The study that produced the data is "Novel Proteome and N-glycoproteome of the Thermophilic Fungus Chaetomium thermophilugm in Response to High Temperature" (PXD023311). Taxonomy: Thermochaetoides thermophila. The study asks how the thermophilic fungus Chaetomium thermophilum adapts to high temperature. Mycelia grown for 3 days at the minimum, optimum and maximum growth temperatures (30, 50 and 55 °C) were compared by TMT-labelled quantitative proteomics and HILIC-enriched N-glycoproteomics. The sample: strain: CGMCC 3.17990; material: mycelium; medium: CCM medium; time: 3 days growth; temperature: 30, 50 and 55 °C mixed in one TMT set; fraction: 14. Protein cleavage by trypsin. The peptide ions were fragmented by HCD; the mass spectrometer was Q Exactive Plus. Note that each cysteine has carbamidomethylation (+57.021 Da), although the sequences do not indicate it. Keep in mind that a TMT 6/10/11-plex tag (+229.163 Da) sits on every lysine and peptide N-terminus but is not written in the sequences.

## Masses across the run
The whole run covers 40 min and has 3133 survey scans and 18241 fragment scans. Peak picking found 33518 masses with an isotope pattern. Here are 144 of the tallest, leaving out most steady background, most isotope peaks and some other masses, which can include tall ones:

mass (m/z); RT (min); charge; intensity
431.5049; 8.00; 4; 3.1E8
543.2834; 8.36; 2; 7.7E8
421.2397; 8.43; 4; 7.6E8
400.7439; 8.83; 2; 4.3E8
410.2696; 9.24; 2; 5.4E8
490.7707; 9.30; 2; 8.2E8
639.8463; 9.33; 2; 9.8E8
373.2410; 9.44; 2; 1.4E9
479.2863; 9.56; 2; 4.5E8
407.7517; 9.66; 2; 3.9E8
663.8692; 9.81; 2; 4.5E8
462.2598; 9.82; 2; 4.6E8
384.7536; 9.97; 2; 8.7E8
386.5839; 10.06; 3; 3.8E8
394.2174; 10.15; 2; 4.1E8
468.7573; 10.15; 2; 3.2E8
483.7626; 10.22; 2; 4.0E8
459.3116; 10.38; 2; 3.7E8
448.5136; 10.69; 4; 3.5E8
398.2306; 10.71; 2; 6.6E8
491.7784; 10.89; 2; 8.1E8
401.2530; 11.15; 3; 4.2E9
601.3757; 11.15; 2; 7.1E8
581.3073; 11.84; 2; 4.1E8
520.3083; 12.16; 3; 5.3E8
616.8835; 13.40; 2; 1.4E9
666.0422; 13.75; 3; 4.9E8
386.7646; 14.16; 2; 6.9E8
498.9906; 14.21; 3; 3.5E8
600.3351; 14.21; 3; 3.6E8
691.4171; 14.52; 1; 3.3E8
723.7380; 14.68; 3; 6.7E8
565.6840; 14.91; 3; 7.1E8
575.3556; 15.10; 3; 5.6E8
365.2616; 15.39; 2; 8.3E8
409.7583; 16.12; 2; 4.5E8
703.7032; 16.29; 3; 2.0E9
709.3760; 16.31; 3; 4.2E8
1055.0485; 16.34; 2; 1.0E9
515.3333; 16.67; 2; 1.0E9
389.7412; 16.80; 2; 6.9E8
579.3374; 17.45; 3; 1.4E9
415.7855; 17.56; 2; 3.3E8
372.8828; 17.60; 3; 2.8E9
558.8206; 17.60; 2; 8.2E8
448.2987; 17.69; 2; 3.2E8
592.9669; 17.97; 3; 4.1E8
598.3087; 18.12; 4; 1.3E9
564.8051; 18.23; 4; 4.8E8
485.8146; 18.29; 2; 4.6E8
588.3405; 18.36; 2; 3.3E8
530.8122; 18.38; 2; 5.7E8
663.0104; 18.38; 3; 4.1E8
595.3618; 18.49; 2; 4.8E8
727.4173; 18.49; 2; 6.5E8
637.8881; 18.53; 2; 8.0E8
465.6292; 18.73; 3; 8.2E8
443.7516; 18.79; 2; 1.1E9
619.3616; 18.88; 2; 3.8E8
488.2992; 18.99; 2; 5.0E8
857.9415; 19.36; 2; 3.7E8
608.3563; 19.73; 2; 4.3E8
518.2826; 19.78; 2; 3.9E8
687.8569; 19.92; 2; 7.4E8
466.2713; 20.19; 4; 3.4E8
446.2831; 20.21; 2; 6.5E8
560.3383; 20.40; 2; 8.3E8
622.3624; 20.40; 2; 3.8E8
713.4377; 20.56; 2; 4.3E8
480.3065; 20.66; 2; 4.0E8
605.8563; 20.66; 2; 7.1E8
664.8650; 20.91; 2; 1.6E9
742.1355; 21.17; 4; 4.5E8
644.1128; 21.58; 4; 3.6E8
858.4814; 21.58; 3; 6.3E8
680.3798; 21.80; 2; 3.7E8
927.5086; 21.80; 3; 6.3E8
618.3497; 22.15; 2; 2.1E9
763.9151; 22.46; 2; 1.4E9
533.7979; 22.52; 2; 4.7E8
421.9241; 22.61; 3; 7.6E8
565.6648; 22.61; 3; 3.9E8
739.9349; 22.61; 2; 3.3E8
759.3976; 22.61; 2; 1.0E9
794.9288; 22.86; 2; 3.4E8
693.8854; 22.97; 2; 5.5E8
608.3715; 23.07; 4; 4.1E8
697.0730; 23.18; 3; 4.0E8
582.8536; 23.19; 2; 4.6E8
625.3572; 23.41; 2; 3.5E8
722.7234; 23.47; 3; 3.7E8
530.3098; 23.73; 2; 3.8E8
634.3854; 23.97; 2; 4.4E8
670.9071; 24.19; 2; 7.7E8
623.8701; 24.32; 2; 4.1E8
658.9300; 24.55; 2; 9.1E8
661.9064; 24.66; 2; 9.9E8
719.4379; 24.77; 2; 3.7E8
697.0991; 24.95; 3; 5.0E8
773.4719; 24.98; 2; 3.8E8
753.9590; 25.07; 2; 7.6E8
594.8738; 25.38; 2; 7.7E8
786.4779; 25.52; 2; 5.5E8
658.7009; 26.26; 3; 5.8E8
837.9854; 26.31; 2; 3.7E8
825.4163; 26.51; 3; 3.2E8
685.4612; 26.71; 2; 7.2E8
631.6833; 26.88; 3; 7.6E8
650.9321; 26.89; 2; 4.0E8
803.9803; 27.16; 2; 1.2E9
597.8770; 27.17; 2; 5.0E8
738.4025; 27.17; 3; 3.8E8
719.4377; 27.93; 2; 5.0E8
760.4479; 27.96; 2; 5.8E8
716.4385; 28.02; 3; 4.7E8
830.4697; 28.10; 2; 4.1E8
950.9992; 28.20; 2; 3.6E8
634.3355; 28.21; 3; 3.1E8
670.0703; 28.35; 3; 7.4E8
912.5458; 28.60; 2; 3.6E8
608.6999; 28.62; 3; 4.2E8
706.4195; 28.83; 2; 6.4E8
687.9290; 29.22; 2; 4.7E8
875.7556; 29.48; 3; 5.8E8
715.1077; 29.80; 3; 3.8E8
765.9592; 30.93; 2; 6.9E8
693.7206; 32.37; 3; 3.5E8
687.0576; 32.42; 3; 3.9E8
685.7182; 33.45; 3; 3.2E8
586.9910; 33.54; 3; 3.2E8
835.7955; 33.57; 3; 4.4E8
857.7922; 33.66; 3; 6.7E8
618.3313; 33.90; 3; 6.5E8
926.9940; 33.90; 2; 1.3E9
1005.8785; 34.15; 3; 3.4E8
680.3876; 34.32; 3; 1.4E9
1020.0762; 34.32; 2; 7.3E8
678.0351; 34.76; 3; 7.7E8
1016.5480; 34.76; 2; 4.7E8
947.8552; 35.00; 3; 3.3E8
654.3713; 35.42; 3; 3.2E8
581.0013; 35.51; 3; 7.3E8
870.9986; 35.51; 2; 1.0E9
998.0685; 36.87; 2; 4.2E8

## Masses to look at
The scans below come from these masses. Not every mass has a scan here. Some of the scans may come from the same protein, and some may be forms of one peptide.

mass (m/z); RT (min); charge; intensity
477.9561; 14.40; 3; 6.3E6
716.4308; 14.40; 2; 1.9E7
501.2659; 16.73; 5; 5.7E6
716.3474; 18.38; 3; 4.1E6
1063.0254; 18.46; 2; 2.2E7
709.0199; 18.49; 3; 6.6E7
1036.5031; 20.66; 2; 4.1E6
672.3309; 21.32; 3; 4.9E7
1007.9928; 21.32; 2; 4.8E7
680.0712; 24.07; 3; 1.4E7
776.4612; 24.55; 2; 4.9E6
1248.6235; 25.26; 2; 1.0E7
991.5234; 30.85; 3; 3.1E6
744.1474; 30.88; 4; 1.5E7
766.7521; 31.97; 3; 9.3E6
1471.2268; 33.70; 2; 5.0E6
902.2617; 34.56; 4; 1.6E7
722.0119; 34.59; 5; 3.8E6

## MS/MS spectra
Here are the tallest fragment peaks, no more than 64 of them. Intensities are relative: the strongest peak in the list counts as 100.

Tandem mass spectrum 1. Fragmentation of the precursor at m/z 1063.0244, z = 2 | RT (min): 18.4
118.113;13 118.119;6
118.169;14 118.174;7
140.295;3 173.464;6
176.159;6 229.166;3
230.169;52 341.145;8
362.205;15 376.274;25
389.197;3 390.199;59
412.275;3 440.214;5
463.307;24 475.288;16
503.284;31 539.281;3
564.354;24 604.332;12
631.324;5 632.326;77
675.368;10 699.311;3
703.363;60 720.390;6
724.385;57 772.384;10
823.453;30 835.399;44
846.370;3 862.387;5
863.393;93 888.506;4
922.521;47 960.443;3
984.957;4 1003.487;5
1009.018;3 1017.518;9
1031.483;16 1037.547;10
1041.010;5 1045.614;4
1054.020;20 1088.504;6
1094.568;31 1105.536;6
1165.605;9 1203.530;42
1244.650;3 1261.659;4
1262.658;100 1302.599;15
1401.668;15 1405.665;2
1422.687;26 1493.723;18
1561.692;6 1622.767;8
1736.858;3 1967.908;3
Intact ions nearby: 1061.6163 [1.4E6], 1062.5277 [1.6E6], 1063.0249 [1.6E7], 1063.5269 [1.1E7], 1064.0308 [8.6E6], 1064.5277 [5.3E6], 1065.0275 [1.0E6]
Interpreted peaks: {"y(10)": 1262.658, "b(5)": 863.393, "b(3)": 632.326, "b(4)": 703.363, "b(1)": 390.199, "y(4)": 724.385, "intact tag": 230.169, "y(6)": 922.521, "a(5)": 835.399, "b(9)": 1203.530, "b(2)": 503.284, "y(8)": 1094.568, "y(5)": 823.453, "y(11)": 1422.687, "y(1)": 376.274, "y(2)": 463.307, "y(3)": 564.354, "precursor-H2O++": 1054.020, "y(12)": 1493.723, "b(7)": 1031.483, "a(2)": 475.288, "b(10)": 1302.599, "b(11)": 1401.668, "a(1)": 362.205, "a(3)": 604.332, "y(7)": 1037.547, "a(4)": 675.368, "y(9)": 1165.605, "y(13)": 1622.767, "internal PAGD": 341.145, "b(12)": 1561.692, "b(8)": 1088.504, "internal PAGDV": 440.214, "a(7)": 1003.487, "y(10)-H2O": 1244.650, "internal PAGDVV": 539.281, "b(6)": 960.443, "y(11)-NH3": 1405.665}
Sequence: CIEACPAGDVVCTSK [99%]
Source protein: Uncharacterized protein (CTHT_0053570, G0SDZ7, Chaetomium thermophilum)

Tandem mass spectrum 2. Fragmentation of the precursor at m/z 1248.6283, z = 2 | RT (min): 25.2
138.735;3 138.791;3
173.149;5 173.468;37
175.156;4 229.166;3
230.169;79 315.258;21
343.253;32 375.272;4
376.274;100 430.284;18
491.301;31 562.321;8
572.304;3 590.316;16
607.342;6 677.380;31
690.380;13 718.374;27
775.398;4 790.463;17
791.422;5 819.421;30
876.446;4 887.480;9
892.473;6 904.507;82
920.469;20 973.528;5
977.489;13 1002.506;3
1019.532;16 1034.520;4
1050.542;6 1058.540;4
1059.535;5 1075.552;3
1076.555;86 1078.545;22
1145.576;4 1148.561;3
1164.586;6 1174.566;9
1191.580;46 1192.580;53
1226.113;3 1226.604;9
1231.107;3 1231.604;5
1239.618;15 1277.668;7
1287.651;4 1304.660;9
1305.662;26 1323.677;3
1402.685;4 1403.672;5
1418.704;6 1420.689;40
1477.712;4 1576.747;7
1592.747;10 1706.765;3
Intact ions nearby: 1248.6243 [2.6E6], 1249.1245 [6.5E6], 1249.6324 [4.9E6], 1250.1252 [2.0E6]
Interpreted peaks: {"y(1)": 376.274, "y(7)": 1076.555, "y(5)": 904.507, "intact tag": 230.169, "b(9)": 1192.580, "b(1)": 343.253, "y(3)": 677.380, "y(2)": 491.301, "b(5)": 819.421, "b(4)": 718.374, "b(10)": 1305.662, "b(8)": 1078.545, "a(1)": 315.258, "b(6)": 920.469, "b(2)": 430.284, "y(4)": 790.463, "b(3)": 590.316, "y(6)": 1019.532, "precursor-NH3++": 1239.618, "b(7)": 977.489, "a(4)": 690.380, "b(9)-H2O": 1174.566, "y(5)-NH3": 887.480, "a(3)": 562.321, "a(10)": 1277.668, "a(6)": 892.473, "a(9)": 1164.586, "a(8)": 1050.542, "a(5)": 791.422, "y(7)-NH3": 1059.535, "b(10)-H2O": 1287.651, "b(11)-NH3": 1402.685, "y(7)-H2O": 1058.540, "y(6)-NH3": 1002.506, "b(3)-H2O": 572.304}
Sequence: ISCQTTGTNINGN(+0.98)NLWDK with an M+1 precursor [65%] / ISCQTTGTNIN(+0.98)GNNLWDK with an M+1 precursor [20%]
Source protein: SH3b domain-containing protein (CTHT_0004310, G0RZV2, Chaetomium thermophilum)

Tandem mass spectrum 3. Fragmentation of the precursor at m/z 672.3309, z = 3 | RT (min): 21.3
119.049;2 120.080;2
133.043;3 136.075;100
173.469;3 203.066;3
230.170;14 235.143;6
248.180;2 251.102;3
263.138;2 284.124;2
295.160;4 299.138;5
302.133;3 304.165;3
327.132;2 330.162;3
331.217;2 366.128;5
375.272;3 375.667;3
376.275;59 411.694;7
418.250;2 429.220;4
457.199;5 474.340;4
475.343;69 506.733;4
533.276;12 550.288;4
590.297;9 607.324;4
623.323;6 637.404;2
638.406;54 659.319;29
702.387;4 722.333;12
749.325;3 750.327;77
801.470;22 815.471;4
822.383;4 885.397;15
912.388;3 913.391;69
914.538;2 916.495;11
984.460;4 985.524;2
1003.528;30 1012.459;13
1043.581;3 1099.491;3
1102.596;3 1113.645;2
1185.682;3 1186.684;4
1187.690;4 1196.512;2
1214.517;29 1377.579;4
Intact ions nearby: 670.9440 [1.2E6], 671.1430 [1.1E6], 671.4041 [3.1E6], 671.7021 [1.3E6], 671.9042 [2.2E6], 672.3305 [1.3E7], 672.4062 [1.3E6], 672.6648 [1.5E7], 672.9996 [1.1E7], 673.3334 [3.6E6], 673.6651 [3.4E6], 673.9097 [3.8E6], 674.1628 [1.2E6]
Interpreted peaks: {"immonium Y": 136.075, "b(5)": 750.327, "y(2)": 475.343, "b(6)": 913.391, "y(1)": 376.275, "y(3)": 638.406, "y(6)": 1003.528, "b(9)": 1214.517, "y(4)": 801.470, "a(6)": 885.397, "intact tag": 230.170, "b(7)": 1012.459, "b(3)": 533.276, "a(5)": 722.333, "y(5)": 916.495, "b(4)": 590.297, "internal YV-CO": 235.143, "internal YY-CO": 299.138, "internal SDY": 366.128, "a(7)": 984.460, "b(10)": 1377.579, "b(8)": 1099.491, "internal SD": 203.066, "immonium C(cam)": 133.043, "internal VSD": 302.133, "y(7)": 1102.596, "y(6)-H2O": 985.524, "internal VSD-H2O": 284.124, "internal YV": 263.138, "b(1)": 331.217, "b(9)-H2O": 1196.512, "b(2)": 418.250, "internal YY": 327.132}
Sequence: TSDGCYVSDYYVK [99%]
Source protein: SH3b domain-containing protein (CTHT_0004310, G0RZV2, Chaetomium thermophilum)

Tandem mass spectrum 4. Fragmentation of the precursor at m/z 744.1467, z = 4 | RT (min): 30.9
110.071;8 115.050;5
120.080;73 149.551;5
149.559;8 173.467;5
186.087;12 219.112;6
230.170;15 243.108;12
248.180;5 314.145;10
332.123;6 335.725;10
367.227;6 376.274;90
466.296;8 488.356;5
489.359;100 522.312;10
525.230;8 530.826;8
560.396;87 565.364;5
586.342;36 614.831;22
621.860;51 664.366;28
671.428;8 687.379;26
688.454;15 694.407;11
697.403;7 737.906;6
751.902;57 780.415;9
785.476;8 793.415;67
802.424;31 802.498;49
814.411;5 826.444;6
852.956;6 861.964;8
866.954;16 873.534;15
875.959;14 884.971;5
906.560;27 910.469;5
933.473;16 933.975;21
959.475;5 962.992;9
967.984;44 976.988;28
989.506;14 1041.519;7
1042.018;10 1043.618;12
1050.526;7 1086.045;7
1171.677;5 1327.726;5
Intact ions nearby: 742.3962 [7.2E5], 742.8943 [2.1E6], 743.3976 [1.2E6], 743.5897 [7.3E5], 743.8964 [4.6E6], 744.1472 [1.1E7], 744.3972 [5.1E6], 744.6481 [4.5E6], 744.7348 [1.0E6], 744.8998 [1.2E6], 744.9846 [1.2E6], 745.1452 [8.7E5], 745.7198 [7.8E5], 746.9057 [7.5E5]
Interpreted peaks: {"y(2)": 489.359, "y(1)": 376.274, "y(3)": 560.396, "immonium F": 120.080, "b(12)-H2O++": 793.415, "b(11)++": 751.902, "b(9)++": 621.860, "y(6)": 802.498, "b(15)-H2O++": 967.984, "b(8)++": 586.342, "b(12)++": 802.424, "b(15)++": 976.988, "b(6)": 906.560, "b(10)++": 687.379, "b(14)++ 13C": 933.975, "b(13)-H2O++": 866.954, "b(14)++": 933.473, "y(4)": 688.454, "intact tag": 230.170, "y(7)": 873.534, "b(13)++": 875.959, "internal GQ": 186.087, "internal GGQ": 243.108, "b(7)": 1043.618, "b(4)": 694.407, "b(16)-NH3++": 1042.018, "internal AGGQ": 314.145, "b(7)++": 522.312, "immonium H": 110.071, "y(4)-NH3": 671.428, "y(6)-NH3": 785.476, "b(2)": 466.296, "b(16)-H2O++": 1041.519, "b(17)++": 1086.045, "b(16)++": 1050.526, "internal FA": 219.112, "b(1)": 367.227, "internal GG": 115.050, "b(3)": 565.364, "b(8)": 1171.677}
Sequence: HVVEVLHQAMETFN(+0.98)SFAGGQALK with an M+1 precursor [90%]
Source protein: PH domain-containing protein (CTHT_0043960, G0S8Z2, Chaetomium thermophilum)

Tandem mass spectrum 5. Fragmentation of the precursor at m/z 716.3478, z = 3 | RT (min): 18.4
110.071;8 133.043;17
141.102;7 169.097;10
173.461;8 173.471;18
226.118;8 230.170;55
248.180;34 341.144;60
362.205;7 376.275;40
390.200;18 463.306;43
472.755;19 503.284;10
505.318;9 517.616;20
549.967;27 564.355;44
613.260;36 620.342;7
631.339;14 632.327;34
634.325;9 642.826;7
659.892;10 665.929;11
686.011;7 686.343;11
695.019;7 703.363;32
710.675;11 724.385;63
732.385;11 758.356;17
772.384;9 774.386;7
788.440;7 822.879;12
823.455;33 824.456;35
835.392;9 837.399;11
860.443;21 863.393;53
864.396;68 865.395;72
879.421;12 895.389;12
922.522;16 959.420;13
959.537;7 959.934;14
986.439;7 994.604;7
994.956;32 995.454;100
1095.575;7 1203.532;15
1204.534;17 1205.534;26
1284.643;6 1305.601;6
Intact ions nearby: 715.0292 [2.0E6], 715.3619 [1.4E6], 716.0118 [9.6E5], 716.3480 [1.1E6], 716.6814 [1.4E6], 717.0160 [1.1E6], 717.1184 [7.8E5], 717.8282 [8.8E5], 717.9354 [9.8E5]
Against scan 1, the neutral mass is about 21.99 Da heavier. The peaks in common include that scan's b(4), b(5), y(1), y(2), y(3), y(4), y(5) and y(6). Moved by the same mass: that scan's y(10) to 1284.643.
Interpreted peaks: {"y(4)": 724.385, "intact tag": 230.170, "b(5)": 863.393, "y(3)": 564.355, "y(2)": 463.306, "y(1)": 376.275, "y(5) 13C": 824.456, "b(3)": 632.327, "y(5)": 823.455, "b(4)": 703.363, "b(1)": 390.200, "y(12)++": 758.356, "immonium C(cam)": 133.043, "y(6)": 922.522, "y(13)++": 822.879, "y(14)++": 879.421, "precursor-NH3+++": 710.675, "b(2)": 503.284, "internal PAG": 226.118, "a(1)": 362.205, "y(10)++": 642.826, "y(10)": 1284.643}
Sequence: CIEACPAGDVVCTSK plus a sodium ion in place of a proton (+21.982 Da), site not determined [90%]
Source protein: Uncharacterized protein (CTHT_0053570, G0SDZ7, Chaetomium thermophilum)

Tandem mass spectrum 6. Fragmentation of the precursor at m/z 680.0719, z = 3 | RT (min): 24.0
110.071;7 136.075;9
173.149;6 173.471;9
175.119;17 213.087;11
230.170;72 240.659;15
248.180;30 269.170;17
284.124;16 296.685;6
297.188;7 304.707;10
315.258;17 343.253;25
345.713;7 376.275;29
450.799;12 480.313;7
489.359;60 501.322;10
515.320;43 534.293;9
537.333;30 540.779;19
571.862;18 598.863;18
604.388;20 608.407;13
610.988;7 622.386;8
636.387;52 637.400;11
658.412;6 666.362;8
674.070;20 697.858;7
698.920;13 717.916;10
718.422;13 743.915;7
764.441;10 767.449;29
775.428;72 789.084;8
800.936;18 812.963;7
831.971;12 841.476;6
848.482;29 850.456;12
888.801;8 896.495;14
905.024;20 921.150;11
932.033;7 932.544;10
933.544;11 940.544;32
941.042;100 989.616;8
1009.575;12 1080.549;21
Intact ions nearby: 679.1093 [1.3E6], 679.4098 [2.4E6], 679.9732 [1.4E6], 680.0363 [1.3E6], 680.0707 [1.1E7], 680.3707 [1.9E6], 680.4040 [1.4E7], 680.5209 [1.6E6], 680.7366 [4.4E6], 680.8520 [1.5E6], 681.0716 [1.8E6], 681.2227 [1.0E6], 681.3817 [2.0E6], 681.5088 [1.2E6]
Interpreted peaks: {"intact tag": 230.170, "b(9)++": 775.428, "y(2)": 489.359, "b(7)++": 636.387, "b(5)++": 515.320, "y(1)": 376.275, "y(4)": 767.449, "y(10)++": 848.482, "b(1)": 343.253, "precursor-H2O+++": 674.070, "y(3)": 604.388, "b(6)++": 571.862, "a(1)": 315.258, "y(5)": 896.495, "b(8)++ 13C": 718.422, "b(4)++": 450.799, "y(6)": 1009.575, "b(10)++": 831.971, "b(8)++": 717.916, "immonium Y": 136.075, "y(9)++": 812.963}
Sequence: IAKEELEYDLK [99%]
Source protein: cysteine desulfurase (CTHT_0051230, G0SDB9, Chaetomium thermophilum)

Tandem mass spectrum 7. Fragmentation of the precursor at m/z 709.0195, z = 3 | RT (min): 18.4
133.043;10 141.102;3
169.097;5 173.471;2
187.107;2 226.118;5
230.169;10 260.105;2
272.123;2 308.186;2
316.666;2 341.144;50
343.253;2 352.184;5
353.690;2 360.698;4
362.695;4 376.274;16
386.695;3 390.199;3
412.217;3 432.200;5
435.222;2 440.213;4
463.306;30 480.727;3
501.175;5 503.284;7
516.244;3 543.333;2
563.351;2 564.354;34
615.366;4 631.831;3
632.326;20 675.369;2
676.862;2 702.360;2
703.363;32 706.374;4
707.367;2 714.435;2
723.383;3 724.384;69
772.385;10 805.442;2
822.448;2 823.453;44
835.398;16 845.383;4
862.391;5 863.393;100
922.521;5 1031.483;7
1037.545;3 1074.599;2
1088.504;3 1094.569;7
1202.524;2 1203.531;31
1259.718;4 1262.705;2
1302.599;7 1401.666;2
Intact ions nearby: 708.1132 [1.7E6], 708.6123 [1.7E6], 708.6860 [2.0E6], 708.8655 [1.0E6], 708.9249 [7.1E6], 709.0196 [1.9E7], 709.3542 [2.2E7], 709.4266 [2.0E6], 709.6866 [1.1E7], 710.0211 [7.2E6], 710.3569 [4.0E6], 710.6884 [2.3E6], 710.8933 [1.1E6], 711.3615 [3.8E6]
The same neutral mass as scan 1, at another charge and at about the same time. Shared peaks include that scan's y(1), y(2), y(3), y(4), y(5), y(6), y(7) and y(8).
Interpreted peaks: {"b(5)": 863.393, "y(4)": 724.384, "internal PAGD": 341.144, "y(5)": 823.453, "y(3)": 564.354, "b(4)": 703.363, "b(9)": 1203.531, "y(2)": 463.306, "b(3)": 632.326, "y(1)": 376.274, "a(5)": 835.398, "intact tag": 230.169, "immonium C(cam)": 133.043, "b(2)": 503.284, "b(7)": 1031.483, "b(10)": 1302.599, "y(8)": 1094.569, "internal PAG": 226.118, "internal PA": 169.097, "y(6)": 922.521, "y(4)-H2O": 706.374, "internal PAGDV": 440.213, "b(5)-H2O": 845.383, "y(4)++": 362.695, "b(1)": 390.199, "internal PA-CO": 141.102, "b(8)": 1088.504, "y(7)": 1037.545, "y(10)++": 631.831, "internal VC": 260.105, "y(4)-H2O++": 353.690, "b(11)": 1401.666, "y(5)-H2O": 805.442, "internal GDV": 272.123, "a(4)": 675.369}
Sequence: CIEACPAGDVVCTSK [99%]
Source protein: Uncharacterized protein (CTHT_0053570, G0SDZ7, Chaetomium thermophilum)

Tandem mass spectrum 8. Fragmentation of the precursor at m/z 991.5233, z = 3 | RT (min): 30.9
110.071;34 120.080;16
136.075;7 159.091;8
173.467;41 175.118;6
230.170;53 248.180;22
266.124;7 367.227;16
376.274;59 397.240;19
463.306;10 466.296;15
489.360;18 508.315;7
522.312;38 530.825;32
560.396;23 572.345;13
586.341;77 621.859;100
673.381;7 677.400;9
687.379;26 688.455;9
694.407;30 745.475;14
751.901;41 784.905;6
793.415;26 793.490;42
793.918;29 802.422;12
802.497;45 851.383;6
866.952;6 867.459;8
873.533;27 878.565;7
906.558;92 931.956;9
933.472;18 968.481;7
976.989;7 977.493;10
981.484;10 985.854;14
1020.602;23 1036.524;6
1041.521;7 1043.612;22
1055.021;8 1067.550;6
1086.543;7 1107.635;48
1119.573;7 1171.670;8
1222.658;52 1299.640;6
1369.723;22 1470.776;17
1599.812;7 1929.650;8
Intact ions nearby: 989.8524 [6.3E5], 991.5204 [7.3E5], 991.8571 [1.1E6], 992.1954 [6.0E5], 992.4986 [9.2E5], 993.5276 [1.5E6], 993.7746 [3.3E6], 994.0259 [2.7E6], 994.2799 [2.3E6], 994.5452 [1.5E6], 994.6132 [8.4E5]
Interpreted peaks: {"b(9)++": 621.859, "b(6)": 906.558, "b(8)++": 586.341, "y(1)": 376.274, "intact tag": 230.170, "y(10)": 1222.658, "y(9)": 1107.635, "y(6)": 802.497, "b(11)++": 751.901, "b(7)++": 522.312, "immonium H": 110.071, "b(4)": 694.407, "b(12)-NH3++": 793.918, "y(7)": 873.533, "b(10)++": 687.379, "b(12)-H2O++": 793.415, "y(3)": 560.396, "y(8)": 1020.602, "y(11)": 1369.723, "b(7)": 1043.612, "b(5)++": 397.240, "y(2)": 489.360, "b(14)++": 933.472, "y(12)": 1470.776, "b(1)": 367.227, "immonium F": 120.080, "b(2)": 466.296, "y(5)": 745.475, "precursor-NH3+++": 985.854, "b(12)++": 802.422, "b(15)++ 13C": 977.493, "y(4)": 688.455, "b(13)-H2O++ 13C": 867.459, "b(8)": 1171.670, "b(16)-H2O++": 1041.521, "y(13)": 1599.812, "b(15)-NH3++": 968.481, "b(15)++": 976.989, "a(6)": 878.565, "internal HQ": 266.124, "b(13)-H2O++": 866.952}
Sequence: HVVEVLHQAMETFN(+0.98)SFAGGQALK [99%]
Source protein: PH domain-containing protein (CTHT_0043960, G0S8Z2, Chaetomium thermophilum)

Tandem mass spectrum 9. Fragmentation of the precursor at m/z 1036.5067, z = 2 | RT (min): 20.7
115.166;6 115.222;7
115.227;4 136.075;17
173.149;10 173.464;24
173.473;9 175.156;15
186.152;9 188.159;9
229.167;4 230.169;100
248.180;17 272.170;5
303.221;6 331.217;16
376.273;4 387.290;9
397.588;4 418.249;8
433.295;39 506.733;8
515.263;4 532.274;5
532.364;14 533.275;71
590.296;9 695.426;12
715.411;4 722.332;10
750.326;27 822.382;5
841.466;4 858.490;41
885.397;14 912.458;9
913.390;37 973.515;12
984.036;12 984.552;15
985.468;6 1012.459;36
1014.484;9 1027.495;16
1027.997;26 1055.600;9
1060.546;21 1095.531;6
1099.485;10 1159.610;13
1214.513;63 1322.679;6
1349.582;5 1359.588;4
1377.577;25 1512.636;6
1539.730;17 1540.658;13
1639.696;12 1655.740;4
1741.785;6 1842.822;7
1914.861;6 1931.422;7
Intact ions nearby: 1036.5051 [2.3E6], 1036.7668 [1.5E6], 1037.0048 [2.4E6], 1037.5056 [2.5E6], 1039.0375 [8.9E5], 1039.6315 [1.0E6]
Interpreted peaks: none made
Sequence: unassigned

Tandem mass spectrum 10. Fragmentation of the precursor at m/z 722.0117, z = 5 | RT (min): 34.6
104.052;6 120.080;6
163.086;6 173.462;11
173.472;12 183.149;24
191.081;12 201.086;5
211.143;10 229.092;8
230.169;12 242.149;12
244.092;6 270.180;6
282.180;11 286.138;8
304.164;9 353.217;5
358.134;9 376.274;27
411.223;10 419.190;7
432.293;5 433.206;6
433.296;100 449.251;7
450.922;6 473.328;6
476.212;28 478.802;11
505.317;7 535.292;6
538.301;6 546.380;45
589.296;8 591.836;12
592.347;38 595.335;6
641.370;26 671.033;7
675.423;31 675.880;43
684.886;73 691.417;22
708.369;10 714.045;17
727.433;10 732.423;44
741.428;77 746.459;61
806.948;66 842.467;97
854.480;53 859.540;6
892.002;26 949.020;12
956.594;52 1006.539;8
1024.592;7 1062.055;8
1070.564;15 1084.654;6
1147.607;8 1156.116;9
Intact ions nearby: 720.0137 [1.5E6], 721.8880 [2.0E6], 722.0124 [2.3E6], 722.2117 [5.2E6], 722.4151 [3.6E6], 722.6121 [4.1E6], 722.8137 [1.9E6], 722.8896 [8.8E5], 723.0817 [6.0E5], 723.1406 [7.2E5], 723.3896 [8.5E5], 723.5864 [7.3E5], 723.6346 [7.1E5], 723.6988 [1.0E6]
Interpreted peaks: {"y(2)": 433.296, "b(14)++": 842.467, "b(12)++": 741.428, "b(11)++": 684.886, "b(13)++": 806.948, "y(5)": 746.459, "y(7)": 956.594, "y(3)": 546.380, "b(12)-H2O++": 732.423, "b(11)-H2O++": 675.880, "y(4)": 675.423, "y(1)": 376.274, "b(10)++": 641.370, "b(15)++": 892.002, "internal PI-CO": 183.149, "b(18)++": 1070.564, "b(9)++": 591.836, "internal IQ": 242.149, "b(16)++": 949.020, "intact tag": 230.169, "y(7)++": 478.802, "internal PIA": 282.180, "internal PI": 211.143, "internal PIAE": 411.223, "internal NNE": 358.134, "b(18)-NH3++": 1062.055, "internal NN": 229.092, "b(6)++": 449.251, "b(8)++": 535.292, "internal IGV": 270.180, "y(6)": 859.540, "internal NE": 244.092, "immonium M": 104.052, "y(8)": 1084.654, "internal AE": 201.086}
Sequence: DAIRPDTALVSIMAVNNEIGVIQPIAEIGK [99%]
Source protein: cysteine desulfurase (CTHT_0051230, G0SDB9, Chaetomium thermophilum)

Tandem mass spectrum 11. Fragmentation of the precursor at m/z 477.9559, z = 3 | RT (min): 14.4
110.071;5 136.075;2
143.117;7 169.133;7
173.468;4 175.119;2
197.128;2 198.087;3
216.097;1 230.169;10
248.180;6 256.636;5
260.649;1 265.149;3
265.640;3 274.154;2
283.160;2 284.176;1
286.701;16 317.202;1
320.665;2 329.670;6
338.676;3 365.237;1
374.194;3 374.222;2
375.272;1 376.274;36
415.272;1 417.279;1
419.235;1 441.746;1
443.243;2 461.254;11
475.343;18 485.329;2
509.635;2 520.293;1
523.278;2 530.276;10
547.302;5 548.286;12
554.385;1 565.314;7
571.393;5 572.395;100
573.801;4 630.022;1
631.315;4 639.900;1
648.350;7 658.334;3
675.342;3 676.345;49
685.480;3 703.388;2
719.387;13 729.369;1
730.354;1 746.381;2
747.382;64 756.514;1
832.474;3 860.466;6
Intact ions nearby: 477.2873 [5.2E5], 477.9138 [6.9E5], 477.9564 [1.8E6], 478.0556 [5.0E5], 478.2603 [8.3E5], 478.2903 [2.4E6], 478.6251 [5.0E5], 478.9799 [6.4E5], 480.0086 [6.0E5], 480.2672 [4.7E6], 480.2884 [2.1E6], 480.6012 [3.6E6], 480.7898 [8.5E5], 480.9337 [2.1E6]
Interpreted peaks: {"y(3)": 572.395, "b(6)": 747.382, "b(5)": 676.345, "y(1)": 376.274, "y(2)": 475.343, "y(3)++": 286.701, "a(6)": 719.387, "b(4)": 548.286, "b(3)": 461.254, "intact tag": 230.169, "b(4)-H2O": 530.276, "internal PV-CO": 169.133, "a(5)": 648.350, "b(7)": 860.466, "y(4)": 685.480, "b(5)-H2O": 658.334, "internal SQ-H2O": 198.087, "a(7)": 832.474, "b(3)-H2O": 443.243, "internal PV": 197.128, "b(2)": 374.222, "b(6)-NH3": 730.354, "internal SQ": 216.097, "a(4)": 520.293, "y(5)": 756.514, "y(3)-H2O": 554.385, "b(1)": 317.202, "b(6)-H2O": 729.369}
Sequence: SGSSQALPVK [99%]
Source protein: SH3b domain-containing protein (CTHT_0004310, G0RZV2, Chaetomium thermophilum)

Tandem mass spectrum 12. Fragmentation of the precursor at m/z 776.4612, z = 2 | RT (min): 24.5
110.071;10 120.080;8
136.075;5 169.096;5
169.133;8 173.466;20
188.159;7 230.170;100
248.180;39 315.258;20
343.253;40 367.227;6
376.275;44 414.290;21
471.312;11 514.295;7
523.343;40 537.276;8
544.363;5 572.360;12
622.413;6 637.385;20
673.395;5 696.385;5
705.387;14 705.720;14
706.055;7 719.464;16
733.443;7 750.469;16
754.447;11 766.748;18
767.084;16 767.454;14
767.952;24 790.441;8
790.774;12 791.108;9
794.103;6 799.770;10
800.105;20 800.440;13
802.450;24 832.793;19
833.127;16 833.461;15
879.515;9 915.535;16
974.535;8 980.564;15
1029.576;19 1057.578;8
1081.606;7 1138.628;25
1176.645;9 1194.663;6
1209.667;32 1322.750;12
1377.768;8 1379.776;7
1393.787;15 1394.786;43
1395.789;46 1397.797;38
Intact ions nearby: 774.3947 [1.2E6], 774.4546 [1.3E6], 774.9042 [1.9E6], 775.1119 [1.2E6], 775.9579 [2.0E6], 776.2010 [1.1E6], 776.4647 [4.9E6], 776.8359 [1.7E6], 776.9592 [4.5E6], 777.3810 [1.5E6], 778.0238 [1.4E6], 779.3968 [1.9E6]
Interpreted peaks: {"intact tag": 230.170, "y(1)": 376.275, "y(2)": 523.343, "b(1)": 343.253, "y(9)": 1209.667, "y(8)": 1138.628, "b(6)": 802.450, "precursor-NH3++": 767.952, "b(2)": 414.290, "a(1)": 315.258, "y(3)": 637.385, "b(8)": 1029.576, "y(4)": 750.469, "b(7)": 915.535, "y(6)": 980.564, "precursor-H2O++": 767.454, "b(4)": 572.360, "b(3)": 471.312, "y(5)": 879.515, "b(9)": 1176.645, "immonium F": 120.080, "y(7)": 1081.606, "y(4)-NH3": 733.443, "a(4)": 544.363}
Sequence: LAGTTELNFK [99%]
Source protein: PH domain-containing protein (CTHT_0043960, G0S8Z2, Chaetomium thermophilum)

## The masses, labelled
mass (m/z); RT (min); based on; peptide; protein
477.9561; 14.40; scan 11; SGSSQALPVK; SH3b domain-containing protein (G0RZV2)
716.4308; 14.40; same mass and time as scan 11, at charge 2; SGSSQALPVK; SH3b domain-containing protein (G0RZV2)
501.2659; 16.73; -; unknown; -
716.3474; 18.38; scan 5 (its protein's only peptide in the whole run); CIEACPAGDVVCTSK, carrying a sodium ion in place of a proton (+21.982 Da) at an undetermined site; Uncharacterized protein (G0SDZ7) (rests on one peptide)
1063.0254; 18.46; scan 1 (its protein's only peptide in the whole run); CIEACPAGDVVCTSK; Uncharacterized protein (G0SDZ7) (rests on one peptide)
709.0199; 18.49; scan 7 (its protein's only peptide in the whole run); CIEACPAGDVVCTSK; Uncharacterized protein (G0SDZ7) (rests on one peptide)
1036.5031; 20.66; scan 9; unknown; -
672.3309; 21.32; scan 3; TSDGCYVSDYYVK; SH3b domain-containing protein (G0RZV2)
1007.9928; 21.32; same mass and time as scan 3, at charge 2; TSDGCYVSDYYVK; SH3b domain-containing protein (G0RZV2)
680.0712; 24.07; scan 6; IAKEELEYDLK; cysteine desulfurase (G0SDB9)
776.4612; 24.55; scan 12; LAGTTELNFK; PH domain-containing protein (G0S8Z2)
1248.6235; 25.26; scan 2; ISCQTTGTNINGN(+0.98)NLWDK with an M+1 precursor (uncertain); SH3b domain-containing protein (G0RZV2)
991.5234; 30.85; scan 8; HVVEVLHQAMETFN(+0.98)SFAGGQALK; PH domain-containing protein (G0S8Z2)
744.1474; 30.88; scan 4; HVVEVLHQAMETFN(+0.98)SFAGGQALK with an M+1 precursor; PH domain-containing protein (G0S8Z2)
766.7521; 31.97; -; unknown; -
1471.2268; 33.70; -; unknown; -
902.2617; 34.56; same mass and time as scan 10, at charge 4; DAIRPDTALVSIMAVNNEIGVIQPIAEIGK; cysteine desulfurase (G0SDB9)
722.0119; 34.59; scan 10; DAIRPDTALVSIMAVNNEIGVIQPIAEIGK; cysteine desulfurase (G0SDB9)

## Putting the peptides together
- Scans 2, 3 and 11: 3 peptides of SH3b domain-containing protein (CTHT_0004310, G0RZV2, Chaetomium thermophilum). These scans cover residues 50-80 and 253-262 of its 263 residues.
- Scans 4, 8 and 12: 2 peptides of PH domain-containing protein (CTHT_0043960, G0S8Z2, Chaetomium thermophilum). These scans cover residues 286-308 and 445-454 of its 550 residues.
- Scans 6 and 10: 2 peptides of cysteine desulfurase (CTHT_0051230, G0SDB9, Chaetomium thermophilum). These scans cover residues 258-287 and 377-387 of its 523 residues.